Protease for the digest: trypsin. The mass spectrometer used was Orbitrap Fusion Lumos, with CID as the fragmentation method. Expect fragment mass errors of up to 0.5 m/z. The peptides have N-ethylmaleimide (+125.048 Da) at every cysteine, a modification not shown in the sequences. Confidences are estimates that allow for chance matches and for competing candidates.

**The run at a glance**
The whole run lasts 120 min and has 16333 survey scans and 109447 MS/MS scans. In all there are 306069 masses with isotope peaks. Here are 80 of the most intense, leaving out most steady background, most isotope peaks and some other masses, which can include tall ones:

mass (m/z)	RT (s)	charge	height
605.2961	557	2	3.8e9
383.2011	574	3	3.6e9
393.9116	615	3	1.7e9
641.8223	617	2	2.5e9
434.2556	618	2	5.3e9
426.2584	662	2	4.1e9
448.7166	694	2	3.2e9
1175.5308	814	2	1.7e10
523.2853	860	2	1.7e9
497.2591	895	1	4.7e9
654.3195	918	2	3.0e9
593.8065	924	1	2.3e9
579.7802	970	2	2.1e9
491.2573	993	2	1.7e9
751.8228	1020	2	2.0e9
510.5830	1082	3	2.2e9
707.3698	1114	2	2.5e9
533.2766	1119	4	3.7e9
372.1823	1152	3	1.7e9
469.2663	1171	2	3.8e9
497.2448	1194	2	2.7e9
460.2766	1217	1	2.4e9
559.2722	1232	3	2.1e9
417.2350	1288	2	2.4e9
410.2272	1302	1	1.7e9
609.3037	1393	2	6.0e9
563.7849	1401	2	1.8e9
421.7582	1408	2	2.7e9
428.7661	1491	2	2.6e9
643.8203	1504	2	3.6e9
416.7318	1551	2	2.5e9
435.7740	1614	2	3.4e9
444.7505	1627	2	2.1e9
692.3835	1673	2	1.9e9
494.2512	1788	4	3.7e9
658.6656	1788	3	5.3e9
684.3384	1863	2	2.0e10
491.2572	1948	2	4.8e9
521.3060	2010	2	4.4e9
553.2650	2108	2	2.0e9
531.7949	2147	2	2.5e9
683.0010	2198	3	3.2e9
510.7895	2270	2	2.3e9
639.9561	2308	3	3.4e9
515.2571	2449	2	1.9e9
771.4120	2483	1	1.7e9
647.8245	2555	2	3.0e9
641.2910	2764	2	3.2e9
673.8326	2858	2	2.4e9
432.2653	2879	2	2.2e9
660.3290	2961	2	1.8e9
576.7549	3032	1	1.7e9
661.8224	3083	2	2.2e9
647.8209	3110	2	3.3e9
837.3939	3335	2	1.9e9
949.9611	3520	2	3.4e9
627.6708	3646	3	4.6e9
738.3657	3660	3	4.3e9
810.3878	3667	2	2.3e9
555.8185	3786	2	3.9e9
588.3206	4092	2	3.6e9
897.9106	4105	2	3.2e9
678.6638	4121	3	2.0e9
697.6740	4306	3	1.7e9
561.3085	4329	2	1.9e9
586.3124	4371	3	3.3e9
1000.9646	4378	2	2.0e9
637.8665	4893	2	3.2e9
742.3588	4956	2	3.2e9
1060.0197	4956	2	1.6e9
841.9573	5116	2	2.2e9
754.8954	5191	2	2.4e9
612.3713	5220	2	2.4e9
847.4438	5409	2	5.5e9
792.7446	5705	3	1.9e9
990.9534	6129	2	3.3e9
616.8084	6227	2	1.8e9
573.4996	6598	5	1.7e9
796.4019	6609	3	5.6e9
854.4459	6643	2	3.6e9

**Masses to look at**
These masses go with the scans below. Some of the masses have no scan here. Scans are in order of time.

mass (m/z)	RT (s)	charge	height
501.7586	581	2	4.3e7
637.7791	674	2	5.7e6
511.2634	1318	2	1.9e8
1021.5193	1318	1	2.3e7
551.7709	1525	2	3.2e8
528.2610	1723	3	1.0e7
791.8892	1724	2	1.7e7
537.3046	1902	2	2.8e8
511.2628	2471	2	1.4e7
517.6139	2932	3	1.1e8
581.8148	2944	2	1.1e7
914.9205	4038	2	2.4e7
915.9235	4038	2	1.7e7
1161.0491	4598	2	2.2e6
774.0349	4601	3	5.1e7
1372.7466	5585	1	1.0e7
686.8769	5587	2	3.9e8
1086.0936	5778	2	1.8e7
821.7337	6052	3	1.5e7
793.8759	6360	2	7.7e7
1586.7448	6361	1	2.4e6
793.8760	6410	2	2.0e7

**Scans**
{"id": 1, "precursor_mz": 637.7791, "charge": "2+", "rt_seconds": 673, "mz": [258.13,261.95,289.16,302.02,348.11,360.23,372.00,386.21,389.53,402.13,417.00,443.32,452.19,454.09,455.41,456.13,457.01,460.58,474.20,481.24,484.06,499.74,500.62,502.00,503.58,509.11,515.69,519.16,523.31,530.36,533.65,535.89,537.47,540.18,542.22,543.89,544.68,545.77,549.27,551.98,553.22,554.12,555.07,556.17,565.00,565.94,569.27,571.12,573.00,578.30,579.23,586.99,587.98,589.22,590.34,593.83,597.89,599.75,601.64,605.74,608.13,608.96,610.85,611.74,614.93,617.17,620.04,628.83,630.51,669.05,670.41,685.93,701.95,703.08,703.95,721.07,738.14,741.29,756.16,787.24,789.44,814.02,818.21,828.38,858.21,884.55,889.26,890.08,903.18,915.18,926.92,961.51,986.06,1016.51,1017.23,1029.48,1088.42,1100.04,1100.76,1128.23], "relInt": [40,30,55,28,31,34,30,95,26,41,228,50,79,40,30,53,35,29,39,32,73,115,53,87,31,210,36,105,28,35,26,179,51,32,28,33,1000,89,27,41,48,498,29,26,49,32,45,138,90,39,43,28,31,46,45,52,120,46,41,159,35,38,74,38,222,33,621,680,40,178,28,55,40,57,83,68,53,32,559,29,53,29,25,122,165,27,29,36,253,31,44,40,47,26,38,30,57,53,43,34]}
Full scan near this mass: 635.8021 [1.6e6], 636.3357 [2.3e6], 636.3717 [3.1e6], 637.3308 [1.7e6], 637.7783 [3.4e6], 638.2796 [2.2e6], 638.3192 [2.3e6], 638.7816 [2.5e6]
Explained peaks: 417.00 (y4) | 554.12 (y5 +H) | 669.05 (y6 +D) | 756.16 (y7 +S) | 903.18 (y8 +F) | 1017.23 (y9 +N) | 509.11 (y9(2+)) | 1088.42 (y10 +A) | 544.68 (y10(2+)) | 372.00 (b4) | 519.16 (b5 +F) | 721.07 (b7 +SD) | 858.21 (b8 +H) | 915.18 (b9 +G) | 738.14 (y7-H2O) | 502.00 (b5-NH3) | 703.08 (b7-H2O) | 628.83 (precursor-H2O(2+)) | 555.07 (y5 iso1)
Assignment: GEANFSDHGANR
Conf.: firm, 99%

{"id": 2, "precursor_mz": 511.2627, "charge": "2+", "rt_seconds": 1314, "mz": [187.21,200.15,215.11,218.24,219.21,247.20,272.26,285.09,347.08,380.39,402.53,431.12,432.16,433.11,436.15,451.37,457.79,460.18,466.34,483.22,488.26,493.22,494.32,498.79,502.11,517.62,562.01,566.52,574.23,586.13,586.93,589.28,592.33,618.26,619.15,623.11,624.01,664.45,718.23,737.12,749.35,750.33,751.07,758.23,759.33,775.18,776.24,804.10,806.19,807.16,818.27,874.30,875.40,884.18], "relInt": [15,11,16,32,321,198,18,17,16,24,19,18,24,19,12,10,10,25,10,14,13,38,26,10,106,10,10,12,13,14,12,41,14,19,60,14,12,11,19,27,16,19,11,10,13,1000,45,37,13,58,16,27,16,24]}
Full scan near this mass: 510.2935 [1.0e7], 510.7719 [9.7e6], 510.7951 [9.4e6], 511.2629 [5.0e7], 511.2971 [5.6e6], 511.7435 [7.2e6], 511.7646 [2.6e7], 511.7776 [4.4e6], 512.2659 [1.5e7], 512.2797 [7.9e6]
Explained peaks: 218.24 (y2 +AK) | 460.18 (y4 +IE) | 589.28 (y5 +E) | 775.18 (y7 +GE) | 874.30 (y8 +V) | 247.20 (b2 +FV) | 804.10 (b7) | 219.21 (a2) | 502.11 (precursor-H2O(2+)) | 776.24 (y7 iso1)
Assignment: FVGEEIEAK
Conf.: firm, 99%

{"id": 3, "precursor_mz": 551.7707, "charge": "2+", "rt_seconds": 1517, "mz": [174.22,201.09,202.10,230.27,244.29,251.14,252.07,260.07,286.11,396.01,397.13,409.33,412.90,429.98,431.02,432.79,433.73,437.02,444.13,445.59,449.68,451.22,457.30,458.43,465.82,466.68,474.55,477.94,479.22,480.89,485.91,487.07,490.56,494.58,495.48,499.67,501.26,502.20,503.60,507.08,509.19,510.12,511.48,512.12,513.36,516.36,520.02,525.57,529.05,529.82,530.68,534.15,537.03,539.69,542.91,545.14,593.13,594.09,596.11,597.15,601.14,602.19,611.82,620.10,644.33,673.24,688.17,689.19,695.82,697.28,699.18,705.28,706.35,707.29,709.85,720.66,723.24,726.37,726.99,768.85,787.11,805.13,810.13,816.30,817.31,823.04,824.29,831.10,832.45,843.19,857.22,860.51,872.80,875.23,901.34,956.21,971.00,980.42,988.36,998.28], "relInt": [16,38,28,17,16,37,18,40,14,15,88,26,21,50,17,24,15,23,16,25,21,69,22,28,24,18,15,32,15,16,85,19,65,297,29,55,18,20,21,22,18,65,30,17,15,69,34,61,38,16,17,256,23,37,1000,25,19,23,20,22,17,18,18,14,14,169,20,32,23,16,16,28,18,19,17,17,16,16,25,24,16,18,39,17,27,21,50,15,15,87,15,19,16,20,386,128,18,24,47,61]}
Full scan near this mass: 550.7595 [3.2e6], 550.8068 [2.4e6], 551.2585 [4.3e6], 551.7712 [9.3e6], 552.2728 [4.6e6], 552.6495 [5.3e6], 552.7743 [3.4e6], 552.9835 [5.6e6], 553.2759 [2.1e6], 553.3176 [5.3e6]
Explained peaks: 260.07 (y2 +LK) | 397.13 (y3 +H) | 510.12 (y4 +L) | 673.24 (y5 +Y) | 901.34 (y6 +C) | 988.36 (y7 +S) | 494.58 (y7(2+)) | 429.98 (b3 +NSC) | 843.19 (b6 +YLH) | 956.21 (b7 +L) | 412.90 (b3-NH3) | 688.17 (b5-H2O) | 689.19 (b5-NH3) | 542.91 (precursor-H2O(2+)) | 431.02 (b3 iso1)
Assignment: NSCYLHLK
Conf.: firm, 99%

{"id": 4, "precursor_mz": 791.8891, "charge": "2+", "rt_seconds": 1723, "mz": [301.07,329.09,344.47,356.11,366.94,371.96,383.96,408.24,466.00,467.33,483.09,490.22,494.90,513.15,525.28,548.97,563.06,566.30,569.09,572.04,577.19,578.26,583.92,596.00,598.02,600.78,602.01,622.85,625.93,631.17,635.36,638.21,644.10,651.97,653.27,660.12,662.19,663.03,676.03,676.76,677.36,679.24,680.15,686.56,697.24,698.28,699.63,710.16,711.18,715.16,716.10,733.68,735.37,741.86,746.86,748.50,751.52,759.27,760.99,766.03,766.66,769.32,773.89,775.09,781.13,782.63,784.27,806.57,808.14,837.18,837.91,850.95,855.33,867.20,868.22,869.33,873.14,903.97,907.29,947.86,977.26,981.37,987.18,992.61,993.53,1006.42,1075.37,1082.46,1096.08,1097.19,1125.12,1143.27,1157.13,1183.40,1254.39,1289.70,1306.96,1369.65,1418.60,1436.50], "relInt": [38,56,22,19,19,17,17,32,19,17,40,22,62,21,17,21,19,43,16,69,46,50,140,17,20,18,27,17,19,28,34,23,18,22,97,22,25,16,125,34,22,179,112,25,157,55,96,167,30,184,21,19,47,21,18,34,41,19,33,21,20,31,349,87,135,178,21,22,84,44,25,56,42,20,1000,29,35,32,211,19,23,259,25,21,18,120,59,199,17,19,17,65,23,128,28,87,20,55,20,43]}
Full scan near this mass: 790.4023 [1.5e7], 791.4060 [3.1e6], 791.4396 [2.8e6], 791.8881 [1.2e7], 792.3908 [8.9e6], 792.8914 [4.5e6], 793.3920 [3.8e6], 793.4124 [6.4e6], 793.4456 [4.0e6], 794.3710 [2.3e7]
Explained peaks: 578.26 (y6) | 679.24 (y7 +T) | 808.14 (y8 +E) | 907.29 (y9 +V) | 1006.42 (y10 +V) | 1143.27 (y11 +H) | 577.19 (b4) | 676.03 (b5 +V) | 662.19 (y7-NH3) | 987.18 (b8-H2O) | 548.97 (a4) | 782.63 (precursor-H2O(2+))
Assignment: IYYHVVETGSMGAR
Conf.: good, 90%

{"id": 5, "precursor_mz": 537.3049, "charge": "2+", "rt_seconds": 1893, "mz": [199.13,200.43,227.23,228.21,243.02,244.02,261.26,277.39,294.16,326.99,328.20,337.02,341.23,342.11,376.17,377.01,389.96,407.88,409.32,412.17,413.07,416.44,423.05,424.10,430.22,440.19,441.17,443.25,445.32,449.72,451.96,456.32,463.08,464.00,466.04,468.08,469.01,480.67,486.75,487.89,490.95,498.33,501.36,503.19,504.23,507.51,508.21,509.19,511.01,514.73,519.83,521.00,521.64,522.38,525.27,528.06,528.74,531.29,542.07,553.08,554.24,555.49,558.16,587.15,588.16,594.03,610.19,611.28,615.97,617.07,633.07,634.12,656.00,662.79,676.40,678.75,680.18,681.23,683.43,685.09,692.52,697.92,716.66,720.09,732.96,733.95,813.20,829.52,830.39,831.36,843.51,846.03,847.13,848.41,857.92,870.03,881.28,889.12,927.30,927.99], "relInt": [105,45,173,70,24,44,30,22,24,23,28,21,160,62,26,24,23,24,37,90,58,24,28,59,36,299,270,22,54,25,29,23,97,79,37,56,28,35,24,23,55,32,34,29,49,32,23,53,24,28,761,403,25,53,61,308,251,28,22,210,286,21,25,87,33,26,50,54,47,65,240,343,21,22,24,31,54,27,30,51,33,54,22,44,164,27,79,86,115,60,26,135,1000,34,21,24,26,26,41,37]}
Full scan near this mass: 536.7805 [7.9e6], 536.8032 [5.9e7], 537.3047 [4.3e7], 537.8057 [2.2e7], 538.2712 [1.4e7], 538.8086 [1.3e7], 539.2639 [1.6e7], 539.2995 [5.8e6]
Explained peaks: 463.08 (y4) | 519.83 (y5 +G) | 633.07 (y6 +L) | 846.03 (y8 +NV) | 227.23 (b2 +IL) | 341.23 (b3 +N) | 440.19 (b4 +V) | 553.08 (b5 +L) | 610.19 (b6 +G) | 423.05 (b4-NH3) | 680.18 (b7-NH3) | 199.13 (a2) | 412.17 (a4) | 528.06 (precursor-H2O(2+)) | 681.23 (b7-NH3 iso1)
Assignment: ILNVLGSDNK with an M+1 precursor
Conf.: good, 90%

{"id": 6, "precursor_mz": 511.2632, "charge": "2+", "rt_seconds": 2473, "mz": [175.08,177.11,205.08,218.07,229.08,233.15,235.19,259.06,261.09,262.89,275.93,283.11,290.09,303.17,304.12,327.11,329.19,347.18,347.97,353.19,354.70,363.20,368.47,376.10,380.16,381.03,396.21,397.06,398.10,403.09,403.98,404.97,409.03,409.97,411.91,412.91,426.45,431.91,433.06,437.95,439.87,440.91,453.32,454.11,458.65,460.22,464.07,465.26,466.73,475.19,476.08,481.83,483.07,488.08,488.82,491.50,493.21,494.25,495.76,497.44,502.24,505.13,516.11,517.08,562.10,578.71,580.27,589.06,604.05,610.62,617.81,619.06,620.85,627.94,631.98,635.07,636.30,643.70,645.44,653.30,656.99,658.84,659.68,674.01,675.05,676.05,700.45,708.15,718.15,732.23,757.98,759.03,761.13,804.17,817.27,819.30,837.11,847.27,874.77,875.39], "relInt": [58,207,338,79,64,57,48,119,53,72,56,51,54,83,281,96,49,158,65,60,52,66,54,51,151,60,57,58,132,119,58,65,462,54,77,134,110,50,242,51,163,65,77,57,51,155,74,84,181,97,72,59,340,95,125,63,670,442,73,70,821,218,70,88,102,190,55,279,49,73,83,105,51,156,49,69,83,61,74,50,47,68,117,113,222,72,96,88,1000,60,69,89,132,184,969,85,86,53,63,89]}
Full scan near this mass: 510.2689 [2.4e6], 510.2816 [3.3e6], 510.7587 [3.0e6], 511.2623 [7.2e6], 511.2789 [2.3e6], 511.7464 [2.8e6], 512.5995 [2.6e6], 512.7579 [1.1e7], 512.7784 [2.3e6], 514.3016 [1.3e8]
Same precursor as scan 2, but 19 min later. Shared peaks include scan 2's b7, y2, y4 and y5.
Explained peaks: 218.07 (y2 +AK) | 347.18 (y3 +E) | 460.22 (y4 +I) | 589.06 (y5 +E) | 718.15 (y6 +E) | 304.12 (b3 +FVG) | 433.06 (b4 +E) | 562.10 (b5 +E) | 675.05 (b6 +I) | 804.17 (b7 +E) | 875.39 (b8 +A) | 229.08 (b2-H2O) | 275.93 (a3) | 502.24 (precursor-H2O(2+)) | 676.05 (b6 iso1)
Assignment: FVGEEIEAK
Conf.: tentative, 60%
Also possible: FGVEEIEAK (tentative, 40%)
The order of two neighbouring residues is in doubt.

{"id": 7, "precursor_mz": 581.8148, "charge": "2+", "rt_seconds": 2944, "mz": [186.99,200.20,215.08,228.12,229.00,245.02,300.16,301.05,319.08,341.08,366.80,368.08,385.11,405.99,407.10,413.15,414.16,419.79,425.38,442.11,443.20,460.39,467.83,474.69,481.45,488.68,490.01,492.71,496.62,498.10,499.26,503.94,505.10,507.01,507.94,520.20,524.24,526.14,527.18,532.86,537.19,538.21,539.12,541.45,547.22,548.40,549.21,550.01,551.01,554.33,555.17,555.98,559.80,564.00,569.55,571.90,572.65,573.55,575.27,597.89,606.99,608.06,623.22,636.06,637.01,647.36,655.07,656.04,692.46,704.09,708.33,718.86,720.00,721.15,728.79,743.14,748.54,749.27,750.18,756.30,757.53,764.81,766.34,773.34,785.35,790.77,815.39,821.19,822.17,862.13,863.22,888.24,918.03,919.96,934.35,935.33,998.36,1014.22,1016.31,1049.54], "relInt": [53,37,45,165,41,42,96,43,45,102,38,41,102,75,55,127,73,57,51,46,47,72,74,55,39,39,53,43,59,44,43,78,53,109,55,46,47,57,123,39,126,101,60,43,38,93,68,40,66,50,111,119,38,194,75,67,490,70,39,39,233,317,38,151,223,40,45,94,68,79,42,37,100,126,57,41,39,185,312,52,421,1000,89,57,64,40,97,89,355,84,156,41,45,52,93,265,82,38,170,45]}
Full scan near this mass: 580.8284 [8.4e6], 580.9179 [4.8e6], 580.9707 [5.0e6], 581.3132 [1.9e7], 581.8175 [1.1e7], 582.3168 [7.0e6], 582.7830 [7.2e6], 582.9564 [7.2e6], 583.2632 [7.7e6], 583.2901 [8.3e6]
Explained peaks: 405.99 (y3 +MQK) | 507.01 (y4 +T) | 636.06 (y5 +E) | 749.27 (y6 +L) | 862.13 (y7 +I) | 300.16 (b3 +LGE) | 413.15 (b4 +I) | 526.14 (b5 +L) | 655.07 (b6 +E) | 756.30 (b7 +T) | 998.36 (b9-NH3) | 385.11 (a4) | 572.65 (precursor-H2O(2+))
Assignment: LGEILETMQK with an M+1 precursor
Conf.: good, 95%

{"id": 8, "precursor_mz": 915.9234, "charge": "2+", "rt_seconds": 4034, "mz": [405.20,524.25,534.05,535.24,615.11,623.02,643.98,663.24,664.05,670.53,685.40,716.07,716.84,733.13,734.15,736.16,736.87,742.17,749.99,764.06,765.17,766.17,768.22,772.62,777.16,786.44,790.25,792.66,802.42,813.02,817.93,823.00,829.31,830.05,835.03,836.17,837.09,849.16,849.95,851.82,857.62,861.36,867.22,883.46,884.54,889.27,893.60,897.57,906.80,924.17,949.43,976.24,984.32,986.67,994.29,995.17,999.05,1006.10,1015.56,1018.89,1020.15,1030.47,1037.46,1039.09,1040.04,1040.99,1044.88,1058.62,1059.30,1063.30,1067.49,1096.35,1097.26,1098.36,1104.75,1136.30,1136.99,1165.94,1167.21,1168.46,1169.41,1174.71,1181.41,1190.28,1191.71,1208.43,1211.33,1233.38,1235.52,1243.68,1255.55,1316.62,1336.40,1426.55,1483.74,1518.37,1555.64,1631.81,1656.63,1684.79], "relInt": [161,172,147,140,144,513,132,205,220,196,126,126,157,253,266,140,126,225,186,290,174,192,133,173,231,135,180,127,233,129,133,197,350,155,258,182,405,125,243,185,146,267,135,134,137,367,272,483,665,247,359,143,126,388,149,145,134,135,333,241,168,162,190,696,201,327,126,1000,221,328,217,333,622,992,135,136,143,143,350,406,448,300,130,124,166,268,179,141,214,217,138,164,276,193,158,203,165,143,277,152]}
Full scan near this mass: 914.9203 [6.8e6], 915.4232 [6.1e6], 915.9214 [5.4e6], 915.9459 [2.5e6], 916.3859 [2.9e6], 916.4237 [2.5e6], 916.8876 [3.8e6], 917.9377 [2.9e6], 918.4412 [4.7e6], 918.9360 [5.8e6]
Explained peaks: 534.05 (y4) | 663.24 (y5 +E) | 764.06 (y6 +T) | 835.03 (y7 +A) | 1039.09 (y9 +GF) | 1096.35 (y10 +G) | 1167.21 (y11 +A) | 733.13 (b7) | 790.25 (b8 +G) | 994.29 (b10 +GF) | 643.98 (b6-H2O) | 716.07 (b7-NH3) | 830.05 (b9-NH3) | 976.24 (b10-H2O) | 765.17 (y6 iso1) | 1040.04 (y9 iso1)
Assignment: AQLSDFAGGFATEEETR with an M+2 precursor
Conf.: firm, 98%

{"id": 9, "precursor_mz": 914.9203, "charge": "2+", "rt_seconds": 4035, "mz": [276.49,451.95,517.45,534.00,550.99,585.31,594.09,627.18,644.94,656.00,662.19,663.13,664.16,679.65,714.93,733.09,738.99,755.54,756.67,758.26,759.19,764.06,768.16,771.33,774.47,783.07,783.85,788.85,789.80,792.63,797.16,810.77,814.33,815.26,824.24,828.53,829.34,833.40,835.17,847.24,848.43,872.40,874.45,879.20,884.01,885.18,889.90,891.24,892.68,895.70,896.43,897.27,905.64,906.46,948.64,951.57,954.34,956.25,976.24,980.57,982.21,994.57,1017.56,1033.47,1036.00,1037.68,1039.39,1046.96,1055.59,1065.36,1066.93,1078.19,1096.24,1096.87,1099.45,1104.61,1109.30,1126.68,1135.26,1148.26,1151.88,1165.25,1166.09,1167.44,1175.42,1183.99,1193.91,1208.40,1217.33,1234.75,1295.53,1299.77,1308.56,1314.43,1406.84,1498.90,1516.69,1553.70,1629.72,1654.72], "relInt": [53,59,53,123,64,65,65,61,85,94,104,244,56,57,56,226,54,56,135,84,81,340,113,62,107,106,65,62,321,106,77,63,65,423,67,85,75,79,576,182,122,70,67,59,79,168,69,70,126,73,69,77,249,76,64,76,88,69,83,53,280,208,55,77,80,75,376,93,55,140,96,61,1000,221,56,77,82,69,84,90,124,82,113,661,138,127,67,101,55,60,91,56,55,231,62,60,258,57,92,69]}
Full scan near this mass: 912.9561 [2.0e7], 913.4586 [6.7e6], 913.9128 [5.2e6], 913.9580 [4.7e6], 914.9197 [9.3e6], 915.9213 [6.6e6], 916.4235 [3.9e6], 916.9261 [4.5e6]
Explained peaks: 534.00 (y4) | 663.13 (y5 +E) | 764.06 (y6 +T) | 835.17 (y7 +A) | 982.21 (y8 +F) | 1039.39 (y9 +G) | 1096.24 (y10 +G) | 1167.44 (y11 +A) | 1314.43 (y12 +F) | 1516.69 (y14 +SD) | 1629.72 (y15 +L) | 815.26 (y15(2+)) | 879.20 (y16(2+) +Q) | 662.19 (b6) | 733.09 (b7 +A) | 847.24 (b9 +GG) | 1065.36 (b11 +FA) | 1295.53 (b13 +TE) | 1553.70 (b15 +EE) | 1654.72 (b16 +T) | 1078.19 (y10-H2O) | 976.24 (b10-H2O) | 1148.26 (b12-H2O) | 905.64 (precursor-H2O(2+)) | 664.16 (y5 iso1) | 848.43 (b9 iso1)
Assignment: AQLSDFAGGFATEEETR
Conf.: firm, 99%

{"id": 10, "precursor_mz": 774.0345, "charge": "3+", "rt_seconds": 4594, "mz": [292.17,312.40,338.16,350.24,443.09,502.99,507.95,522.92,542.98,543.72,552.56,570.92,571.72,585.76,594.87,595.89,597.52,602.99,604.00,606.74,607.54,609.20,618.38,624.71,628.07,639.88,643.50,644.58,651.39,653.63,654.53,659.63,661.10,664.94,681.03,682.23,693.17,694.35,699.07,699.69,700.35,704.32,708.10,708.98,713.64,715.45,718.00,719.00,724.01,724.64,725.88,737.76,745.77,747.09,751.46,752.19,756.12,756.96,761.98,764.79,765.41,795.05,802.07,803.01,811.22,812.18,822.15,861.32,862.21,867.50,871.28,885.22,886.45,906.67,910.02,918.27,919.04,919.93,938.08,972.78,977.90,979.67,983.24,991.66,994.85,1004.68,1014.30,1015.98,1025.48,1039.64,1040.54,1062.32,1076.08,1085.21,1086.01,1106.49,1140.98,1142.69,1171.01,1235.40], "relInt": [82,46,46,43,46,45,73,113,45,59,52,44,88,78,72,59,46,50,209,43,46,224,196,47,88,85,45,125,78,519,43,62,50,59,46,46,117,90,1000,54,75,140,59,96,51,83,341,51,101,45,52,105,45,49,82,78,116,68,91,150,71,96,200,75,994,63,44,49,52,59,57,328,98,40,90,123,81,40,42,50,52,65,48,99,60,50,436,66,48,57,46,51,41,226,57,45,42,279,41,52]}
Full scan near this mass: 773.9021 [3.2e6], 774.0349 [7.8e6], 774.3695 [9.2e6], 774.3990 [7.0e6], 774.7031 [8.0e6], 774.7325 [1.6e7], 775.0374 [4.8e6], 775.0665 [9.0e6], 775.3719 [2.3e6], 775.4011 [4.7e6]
Explained peaks: 699.07 (y5) | 885.22 (y7 +DA) | 1014.30 (y8 +E) | 1085.21 (y9 +A) | 724.01 (b7) | 1235.40 (b12) | 618.38 (b12(2+)) | 653.63 (b13(2+) +A) | 718.00 (b14(2+) +E) | 811.22 (b16(2+) +DA) | 910.02 (b18(2+) +PT) | 991.66 (b19(2+) +Y) | 752.19 (y6-H2O) | 609.20 (b12-H2O(2+)) | 644.58 (b13-H2O(2+)) | 802.07 (b16-H2O(2+))
Assignment: GEMVAHVPVDSLAEDAPTYYR
Conf.: good, 90%

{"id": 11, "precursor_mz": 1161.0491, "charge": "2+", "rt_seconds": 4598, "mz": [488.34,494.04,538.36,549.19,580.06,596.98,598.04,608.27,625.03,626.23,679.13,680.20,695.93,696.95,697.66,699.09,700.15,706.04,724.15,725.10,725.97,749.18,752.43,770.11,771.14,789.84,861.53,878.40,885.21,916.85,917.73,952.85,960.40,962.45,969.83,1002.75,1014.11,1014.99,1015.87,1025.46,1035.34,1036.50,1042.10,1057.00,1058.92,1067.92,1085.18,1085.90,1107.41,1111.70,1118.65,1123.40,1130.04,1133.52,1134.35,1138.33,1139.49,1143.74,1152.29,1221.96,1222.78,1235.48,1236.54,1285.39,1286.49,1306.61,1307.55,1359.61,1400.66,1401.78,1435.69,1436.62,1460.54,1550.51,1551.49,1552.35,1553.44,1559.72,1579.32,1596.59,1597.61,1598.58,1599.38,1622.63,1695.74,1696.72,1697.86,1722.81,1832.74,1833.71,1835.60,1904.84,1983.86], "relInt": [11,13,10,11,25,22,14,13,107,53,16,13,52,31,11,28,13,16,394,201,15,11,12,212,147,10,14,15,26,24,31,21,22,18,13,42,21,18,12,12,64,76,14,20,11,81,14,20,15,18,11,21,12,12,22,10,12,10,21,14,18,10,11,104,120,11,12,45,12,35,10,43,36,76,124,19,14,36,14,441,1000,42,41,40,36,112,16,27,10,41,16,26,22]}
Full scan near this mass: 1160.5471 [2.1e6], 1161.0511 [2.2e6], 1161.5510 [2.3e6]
Explained peaks: 699.09 (y5) | 770.11 (y6 +A) | 885.21 (y7 +D) | 1285.39 (y11) | 1596.59 (y14 +PVD) | 1695.74 (y15 +V) | 916.85 (y16(2+) +H) | 1067.92 (y19(2+) +MVA) | 625.03 (b6) | 724.15 (b7 +V) | 1035.34 (b10 +PVD) | 1235.48 (b12 +SL) | 1550.51 (b15 +AED) | 596.98 (a6) | 700.15 (y5 iso1) | 725.10 (b7 iso1)
Assignment: GEMVAHVPVDSLAEDAPTYYR with an M+1 precursor
Conf.: firm, 98%

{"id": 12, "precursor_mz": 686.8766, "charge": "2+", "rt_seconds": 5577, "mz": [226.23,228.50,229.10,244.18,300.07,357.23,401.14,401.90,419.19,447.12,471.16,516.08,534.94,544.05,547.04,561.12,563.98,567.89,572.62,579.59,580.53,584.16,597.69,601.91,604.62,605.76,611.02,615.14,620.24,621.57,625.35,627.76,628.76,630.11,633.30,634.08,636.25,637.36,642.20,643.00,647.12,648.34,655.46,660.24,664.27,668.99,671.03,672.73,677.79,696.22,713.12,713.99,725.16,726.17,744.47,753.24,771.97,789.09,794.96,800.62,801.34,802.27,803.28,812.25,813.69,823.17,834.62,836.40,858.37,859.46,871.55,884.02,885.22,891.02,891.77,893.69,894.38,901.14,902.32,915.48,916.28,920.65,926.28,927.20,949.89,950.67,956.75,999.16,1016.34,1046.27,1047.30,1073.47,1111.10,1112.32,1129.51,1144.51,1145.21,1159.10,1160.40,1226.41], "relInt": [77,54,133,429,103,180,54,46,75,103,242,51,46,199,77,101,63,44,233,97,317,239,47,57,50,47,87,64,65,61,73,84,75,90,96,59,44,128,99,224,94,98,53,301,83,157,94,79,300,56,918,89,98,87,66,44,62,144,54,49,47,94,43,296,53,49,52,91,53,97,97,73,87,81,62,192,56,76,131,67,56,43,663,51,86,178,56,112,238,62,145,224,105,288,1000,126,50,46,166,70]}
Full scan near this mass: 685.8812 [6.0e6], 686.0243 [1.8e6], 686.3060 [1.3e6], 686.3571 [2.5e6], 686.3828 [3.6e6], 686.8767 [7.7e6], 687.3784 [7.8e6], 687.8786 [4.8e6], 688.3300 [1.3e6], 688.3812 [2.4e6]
Explained peaks: 244.18 (y2 +PK) | 471.16 (y4 +NI) | 584.16 (y5 +L) | 713.12 (y6 +E) | 812.25 (y7 +V) | 926.28 (y8 +N) | 1073.47 (y9 +F) | 1144.51 (y10 +A) | 572.62 (y10(2+)) | 630.11 (y11(2+) +D) | 229.10 (b2 +ID) | 300.07 (b3 +A) | 447.12 (b4 +F) | 561.12 (b5 +N) | 660.24 (b6 +V) | 789.09 (b7 +E) | 902.32 (b8 +L) | 1016.34 (b9 +N) | 1129.51 (b10 +I) | 1226.41 (b11 +P) | 696.22 (y6-NH3) | 544.05 (b5-NH3) | 642.20 (b6-H2O) | 885.22 (b8-NH3) | 419.19 (a4) | 357.23 (y3 or y6(2+)) | 677.79 (precursor-H2O(2+)) | 713.99 (y6 iso1) | 927.20 (y8 iso1)
Assignment: IDAFNVELNIPK
Conf.: firm, 99%

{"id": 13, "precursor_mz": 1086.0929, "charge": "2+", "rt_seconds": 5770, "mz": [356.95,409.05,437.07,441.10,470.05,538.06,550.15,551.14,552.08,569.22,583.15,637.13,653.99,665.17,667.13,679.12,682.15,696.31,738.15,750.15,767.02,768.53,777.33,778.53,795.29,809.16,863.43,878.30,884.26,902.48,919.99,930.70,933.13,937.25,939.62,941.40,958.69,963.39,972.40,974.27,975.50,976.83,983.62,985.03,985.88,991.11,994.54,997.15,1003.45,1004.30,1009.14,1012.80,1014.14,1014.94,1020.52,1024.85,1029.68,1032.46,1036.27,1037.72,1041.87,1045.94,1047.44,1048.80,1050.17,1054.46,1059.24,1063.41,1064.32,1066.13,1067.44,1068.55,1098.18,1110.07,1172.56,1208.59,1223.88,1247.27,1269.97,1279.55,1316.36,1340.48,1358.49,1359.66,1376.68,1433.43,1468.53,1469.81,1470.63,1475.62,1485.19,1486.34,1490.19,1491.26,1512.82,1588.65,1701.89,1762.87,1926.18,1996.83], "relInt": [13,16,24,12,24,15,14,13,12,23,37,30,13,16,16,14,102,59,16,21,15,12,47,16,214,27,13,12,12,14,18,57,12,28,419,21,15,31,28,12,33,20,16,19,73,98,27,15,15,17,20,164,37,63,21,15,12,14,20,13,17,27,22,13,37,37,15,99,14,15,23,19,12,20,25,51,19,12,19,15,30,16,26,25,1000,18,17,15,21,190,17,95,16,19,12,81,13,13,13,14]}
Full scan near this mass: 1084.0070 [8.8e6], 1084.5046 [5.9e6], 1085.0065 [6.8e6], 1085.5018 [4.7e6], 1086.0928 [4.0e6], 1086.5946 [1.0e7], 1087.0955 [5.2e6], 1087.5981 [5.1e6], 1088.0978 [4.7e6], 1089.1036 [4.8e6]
Explained peaks: 809.16 (y7) | 937.25 (y8 +Q) | 1376.68 (y13) | 1475.62 (y14 +V) | 1588.65 (y15 +I) | 470.05 (b4) | 583.15 (b5 +I) | 696.31 (b6 +I) | 795.29 (b7 +V) | 963.39 (b9 +PA) | 1020.52 (b10 +G) | 1358.49 (y13-H2O) | 777.33 (b7-H2O) | 1359.66 (y13-H2O iso1)
Assignment: LLDQIIVPAGTLQANQSYAR
Conf.: firm, 99%

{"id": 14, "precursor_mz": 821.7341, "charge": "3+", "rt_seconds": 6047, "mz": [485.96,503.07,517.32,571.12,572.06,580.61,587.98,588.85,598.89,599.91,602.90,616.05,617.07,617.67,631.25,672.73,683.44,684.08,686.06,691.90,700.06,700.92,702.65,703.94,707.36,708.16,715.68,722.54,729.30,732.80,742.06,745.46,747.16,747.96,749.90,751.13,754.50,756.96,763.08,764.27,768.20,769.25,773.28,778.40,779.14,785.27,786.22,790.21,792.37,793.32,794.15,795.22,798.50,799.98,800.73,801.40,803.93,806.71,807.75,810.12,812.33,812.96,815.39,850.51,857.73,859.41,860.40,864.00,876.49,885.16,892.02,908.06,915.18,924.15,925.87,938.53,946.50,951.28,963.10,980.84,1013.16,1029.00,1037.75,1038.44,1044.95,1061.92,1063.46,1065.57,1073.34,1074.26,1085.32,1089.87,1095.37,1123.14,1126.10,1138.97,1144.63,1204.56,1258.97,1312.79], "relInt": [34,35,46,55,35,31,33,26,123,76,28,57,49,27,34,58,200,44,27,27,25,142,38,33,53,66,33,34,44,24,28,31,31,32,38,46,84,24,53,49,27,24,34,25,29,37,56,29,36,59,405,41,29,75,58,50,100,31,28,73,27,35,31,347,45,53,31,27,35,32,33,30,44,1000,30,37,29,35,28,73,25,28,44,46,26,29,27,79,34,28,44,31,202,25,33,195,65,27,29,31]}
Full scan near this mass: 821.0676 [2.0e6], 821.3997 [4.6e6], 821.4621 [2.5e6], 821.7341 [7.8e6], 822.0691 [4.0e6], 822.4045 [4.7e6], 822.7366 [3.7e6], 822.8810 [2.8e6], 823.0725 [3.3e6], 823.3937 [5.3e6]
Explained peaks: 793.32 (y7) | 700.92 (y14(2+)) | 794.15 (y16(2+) +SV) | 850.51 (y17(2+) +I) | 924.15 (y18(2+) +F) | 1095.37 (y21(2+) +DNI) | 1138.97 (y22(2+) +S) | 876.49 (b7)
Assignment: WSDNIFISVGGGIHSVANDGFNR with an M+1 precursor
Conf.: firm, 99%

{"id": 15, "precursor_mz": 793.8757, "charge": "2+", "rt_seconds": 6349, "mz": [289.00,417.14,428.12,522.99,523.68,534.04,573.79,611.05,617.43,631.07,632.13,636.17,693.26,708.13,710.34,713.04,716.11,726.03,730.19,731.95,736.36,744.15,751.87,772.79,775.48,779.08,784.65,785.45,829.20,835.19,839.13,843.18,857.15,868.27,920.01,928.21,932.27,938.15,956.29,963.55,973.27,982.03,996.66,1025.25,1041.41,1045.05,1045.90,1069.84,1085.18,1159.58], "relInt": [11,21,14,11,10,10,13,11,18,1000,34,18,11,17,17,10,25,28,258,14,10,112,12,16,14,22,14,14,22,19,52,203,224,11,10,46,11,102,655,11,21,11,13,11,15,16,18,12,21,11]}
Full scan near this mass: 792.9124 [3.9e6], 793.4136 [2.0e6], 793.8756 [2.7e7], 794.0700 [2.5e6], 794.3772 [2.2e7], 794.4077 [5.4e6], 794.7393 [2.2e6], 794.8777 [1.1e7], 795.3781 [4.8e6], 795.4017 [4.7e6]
Explained peaks: 631.07 (y5) | 730.19 (y6 +V) | 843.18 (y7 +L) | 956.29 (y8 +I) | 744.15 (b5) | 857.15 (b6 +L) | 726.03 (b5-H2O) | 839.13 (b6-H2O) | 938.15 (b7-H2O) | 716.11 (a5) | 829.20 (a6) | 928.21 (a7) | 632.13 (y5 iso1)
Assignment: CSWEILVPNMNR
Conf.: firm, 99%

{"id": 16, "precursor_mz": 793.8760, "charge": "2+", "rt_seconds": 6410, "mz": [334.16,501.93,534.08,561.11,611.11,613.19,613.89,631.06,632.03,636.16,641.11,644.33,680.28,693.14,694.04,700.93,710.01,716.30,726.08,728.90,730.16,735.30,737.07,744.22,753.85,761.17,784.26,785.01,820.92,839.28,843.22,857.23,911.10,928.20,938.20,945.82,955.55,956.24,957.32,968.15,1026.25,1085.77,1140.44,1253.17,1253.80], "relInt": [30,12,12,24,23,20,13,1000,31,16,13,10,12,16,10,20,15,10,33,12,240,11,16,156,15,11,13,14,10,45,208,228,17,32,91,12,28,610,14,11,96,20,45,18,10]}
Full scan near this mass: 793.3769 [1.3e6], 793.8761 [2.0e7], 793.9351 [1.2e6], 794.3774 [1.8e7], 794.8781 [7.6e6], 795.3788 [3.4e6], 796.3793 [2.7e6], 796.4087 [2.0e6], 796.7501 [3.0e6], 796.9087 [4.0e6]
The same precursor as scan 15. Shared peaks include scan 15's b5, b6, y6 and y7.
Explained peaks: 534.08 (y4) | 730.16 (y6 +VP) | 843.22 (y7 +L) | 744.22 (b5) | 857.23 (b6 +L) | 726.08 (b5-H2O) | 839.28 (b6-H2O) | 938.20 (b7-H2O) | 928.20 (a7) | 631.06 (b4 or y5) | 956.24 (b7 or y8)
Assignment: CSWEILVPNMNR
Conf.: firm, 99%

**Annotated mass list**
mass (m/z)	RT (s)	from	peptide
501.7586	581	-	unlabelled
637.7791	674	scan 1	GEANFSDHGANR
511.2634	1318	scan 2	FVGEEIEAK
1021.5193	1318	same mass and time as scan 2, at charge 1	FVGEEIEAK
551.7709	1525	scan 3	NSCYLHLK
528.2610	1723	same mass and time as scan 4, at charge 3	IYYHVVETGSMGAR
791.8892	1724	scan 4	IYYHVVETGSMGAR
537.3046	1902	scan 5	ILNVLGSDNK with an M+1 precursor
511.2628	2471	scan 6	FVGEEIEAK (uncertain)
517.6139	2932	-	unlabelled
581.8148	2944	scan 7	LGEILETMQK with an M+1 precursor
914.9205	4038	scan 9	AQLSDFAGGFATEEETR
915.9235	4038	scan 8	AQLSDFAGGFATEEETR with an M+2 precursor
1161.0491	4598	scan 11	GEMVAHVPVDSLAEDAPTYYR with an M+1 precursor
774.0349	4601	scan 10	GEMVAHVPVDSLAEDAPTYYR
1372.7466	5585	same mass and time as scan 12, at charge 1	IDAFNVELNIPK
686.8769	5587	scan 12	IDAFNVELNIPK
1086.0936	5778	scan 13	LLDQIIVPAGTLQANQSYAR
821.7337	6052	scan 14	WSDNIFISVGGGIHSVANDGFNR with an M+1 precursor
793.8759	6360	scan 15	CSWEILVPNMNR
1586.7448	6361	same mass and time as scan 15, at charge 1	CSWEILVPNMNR
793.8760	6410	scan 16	CSWEILVPNMNR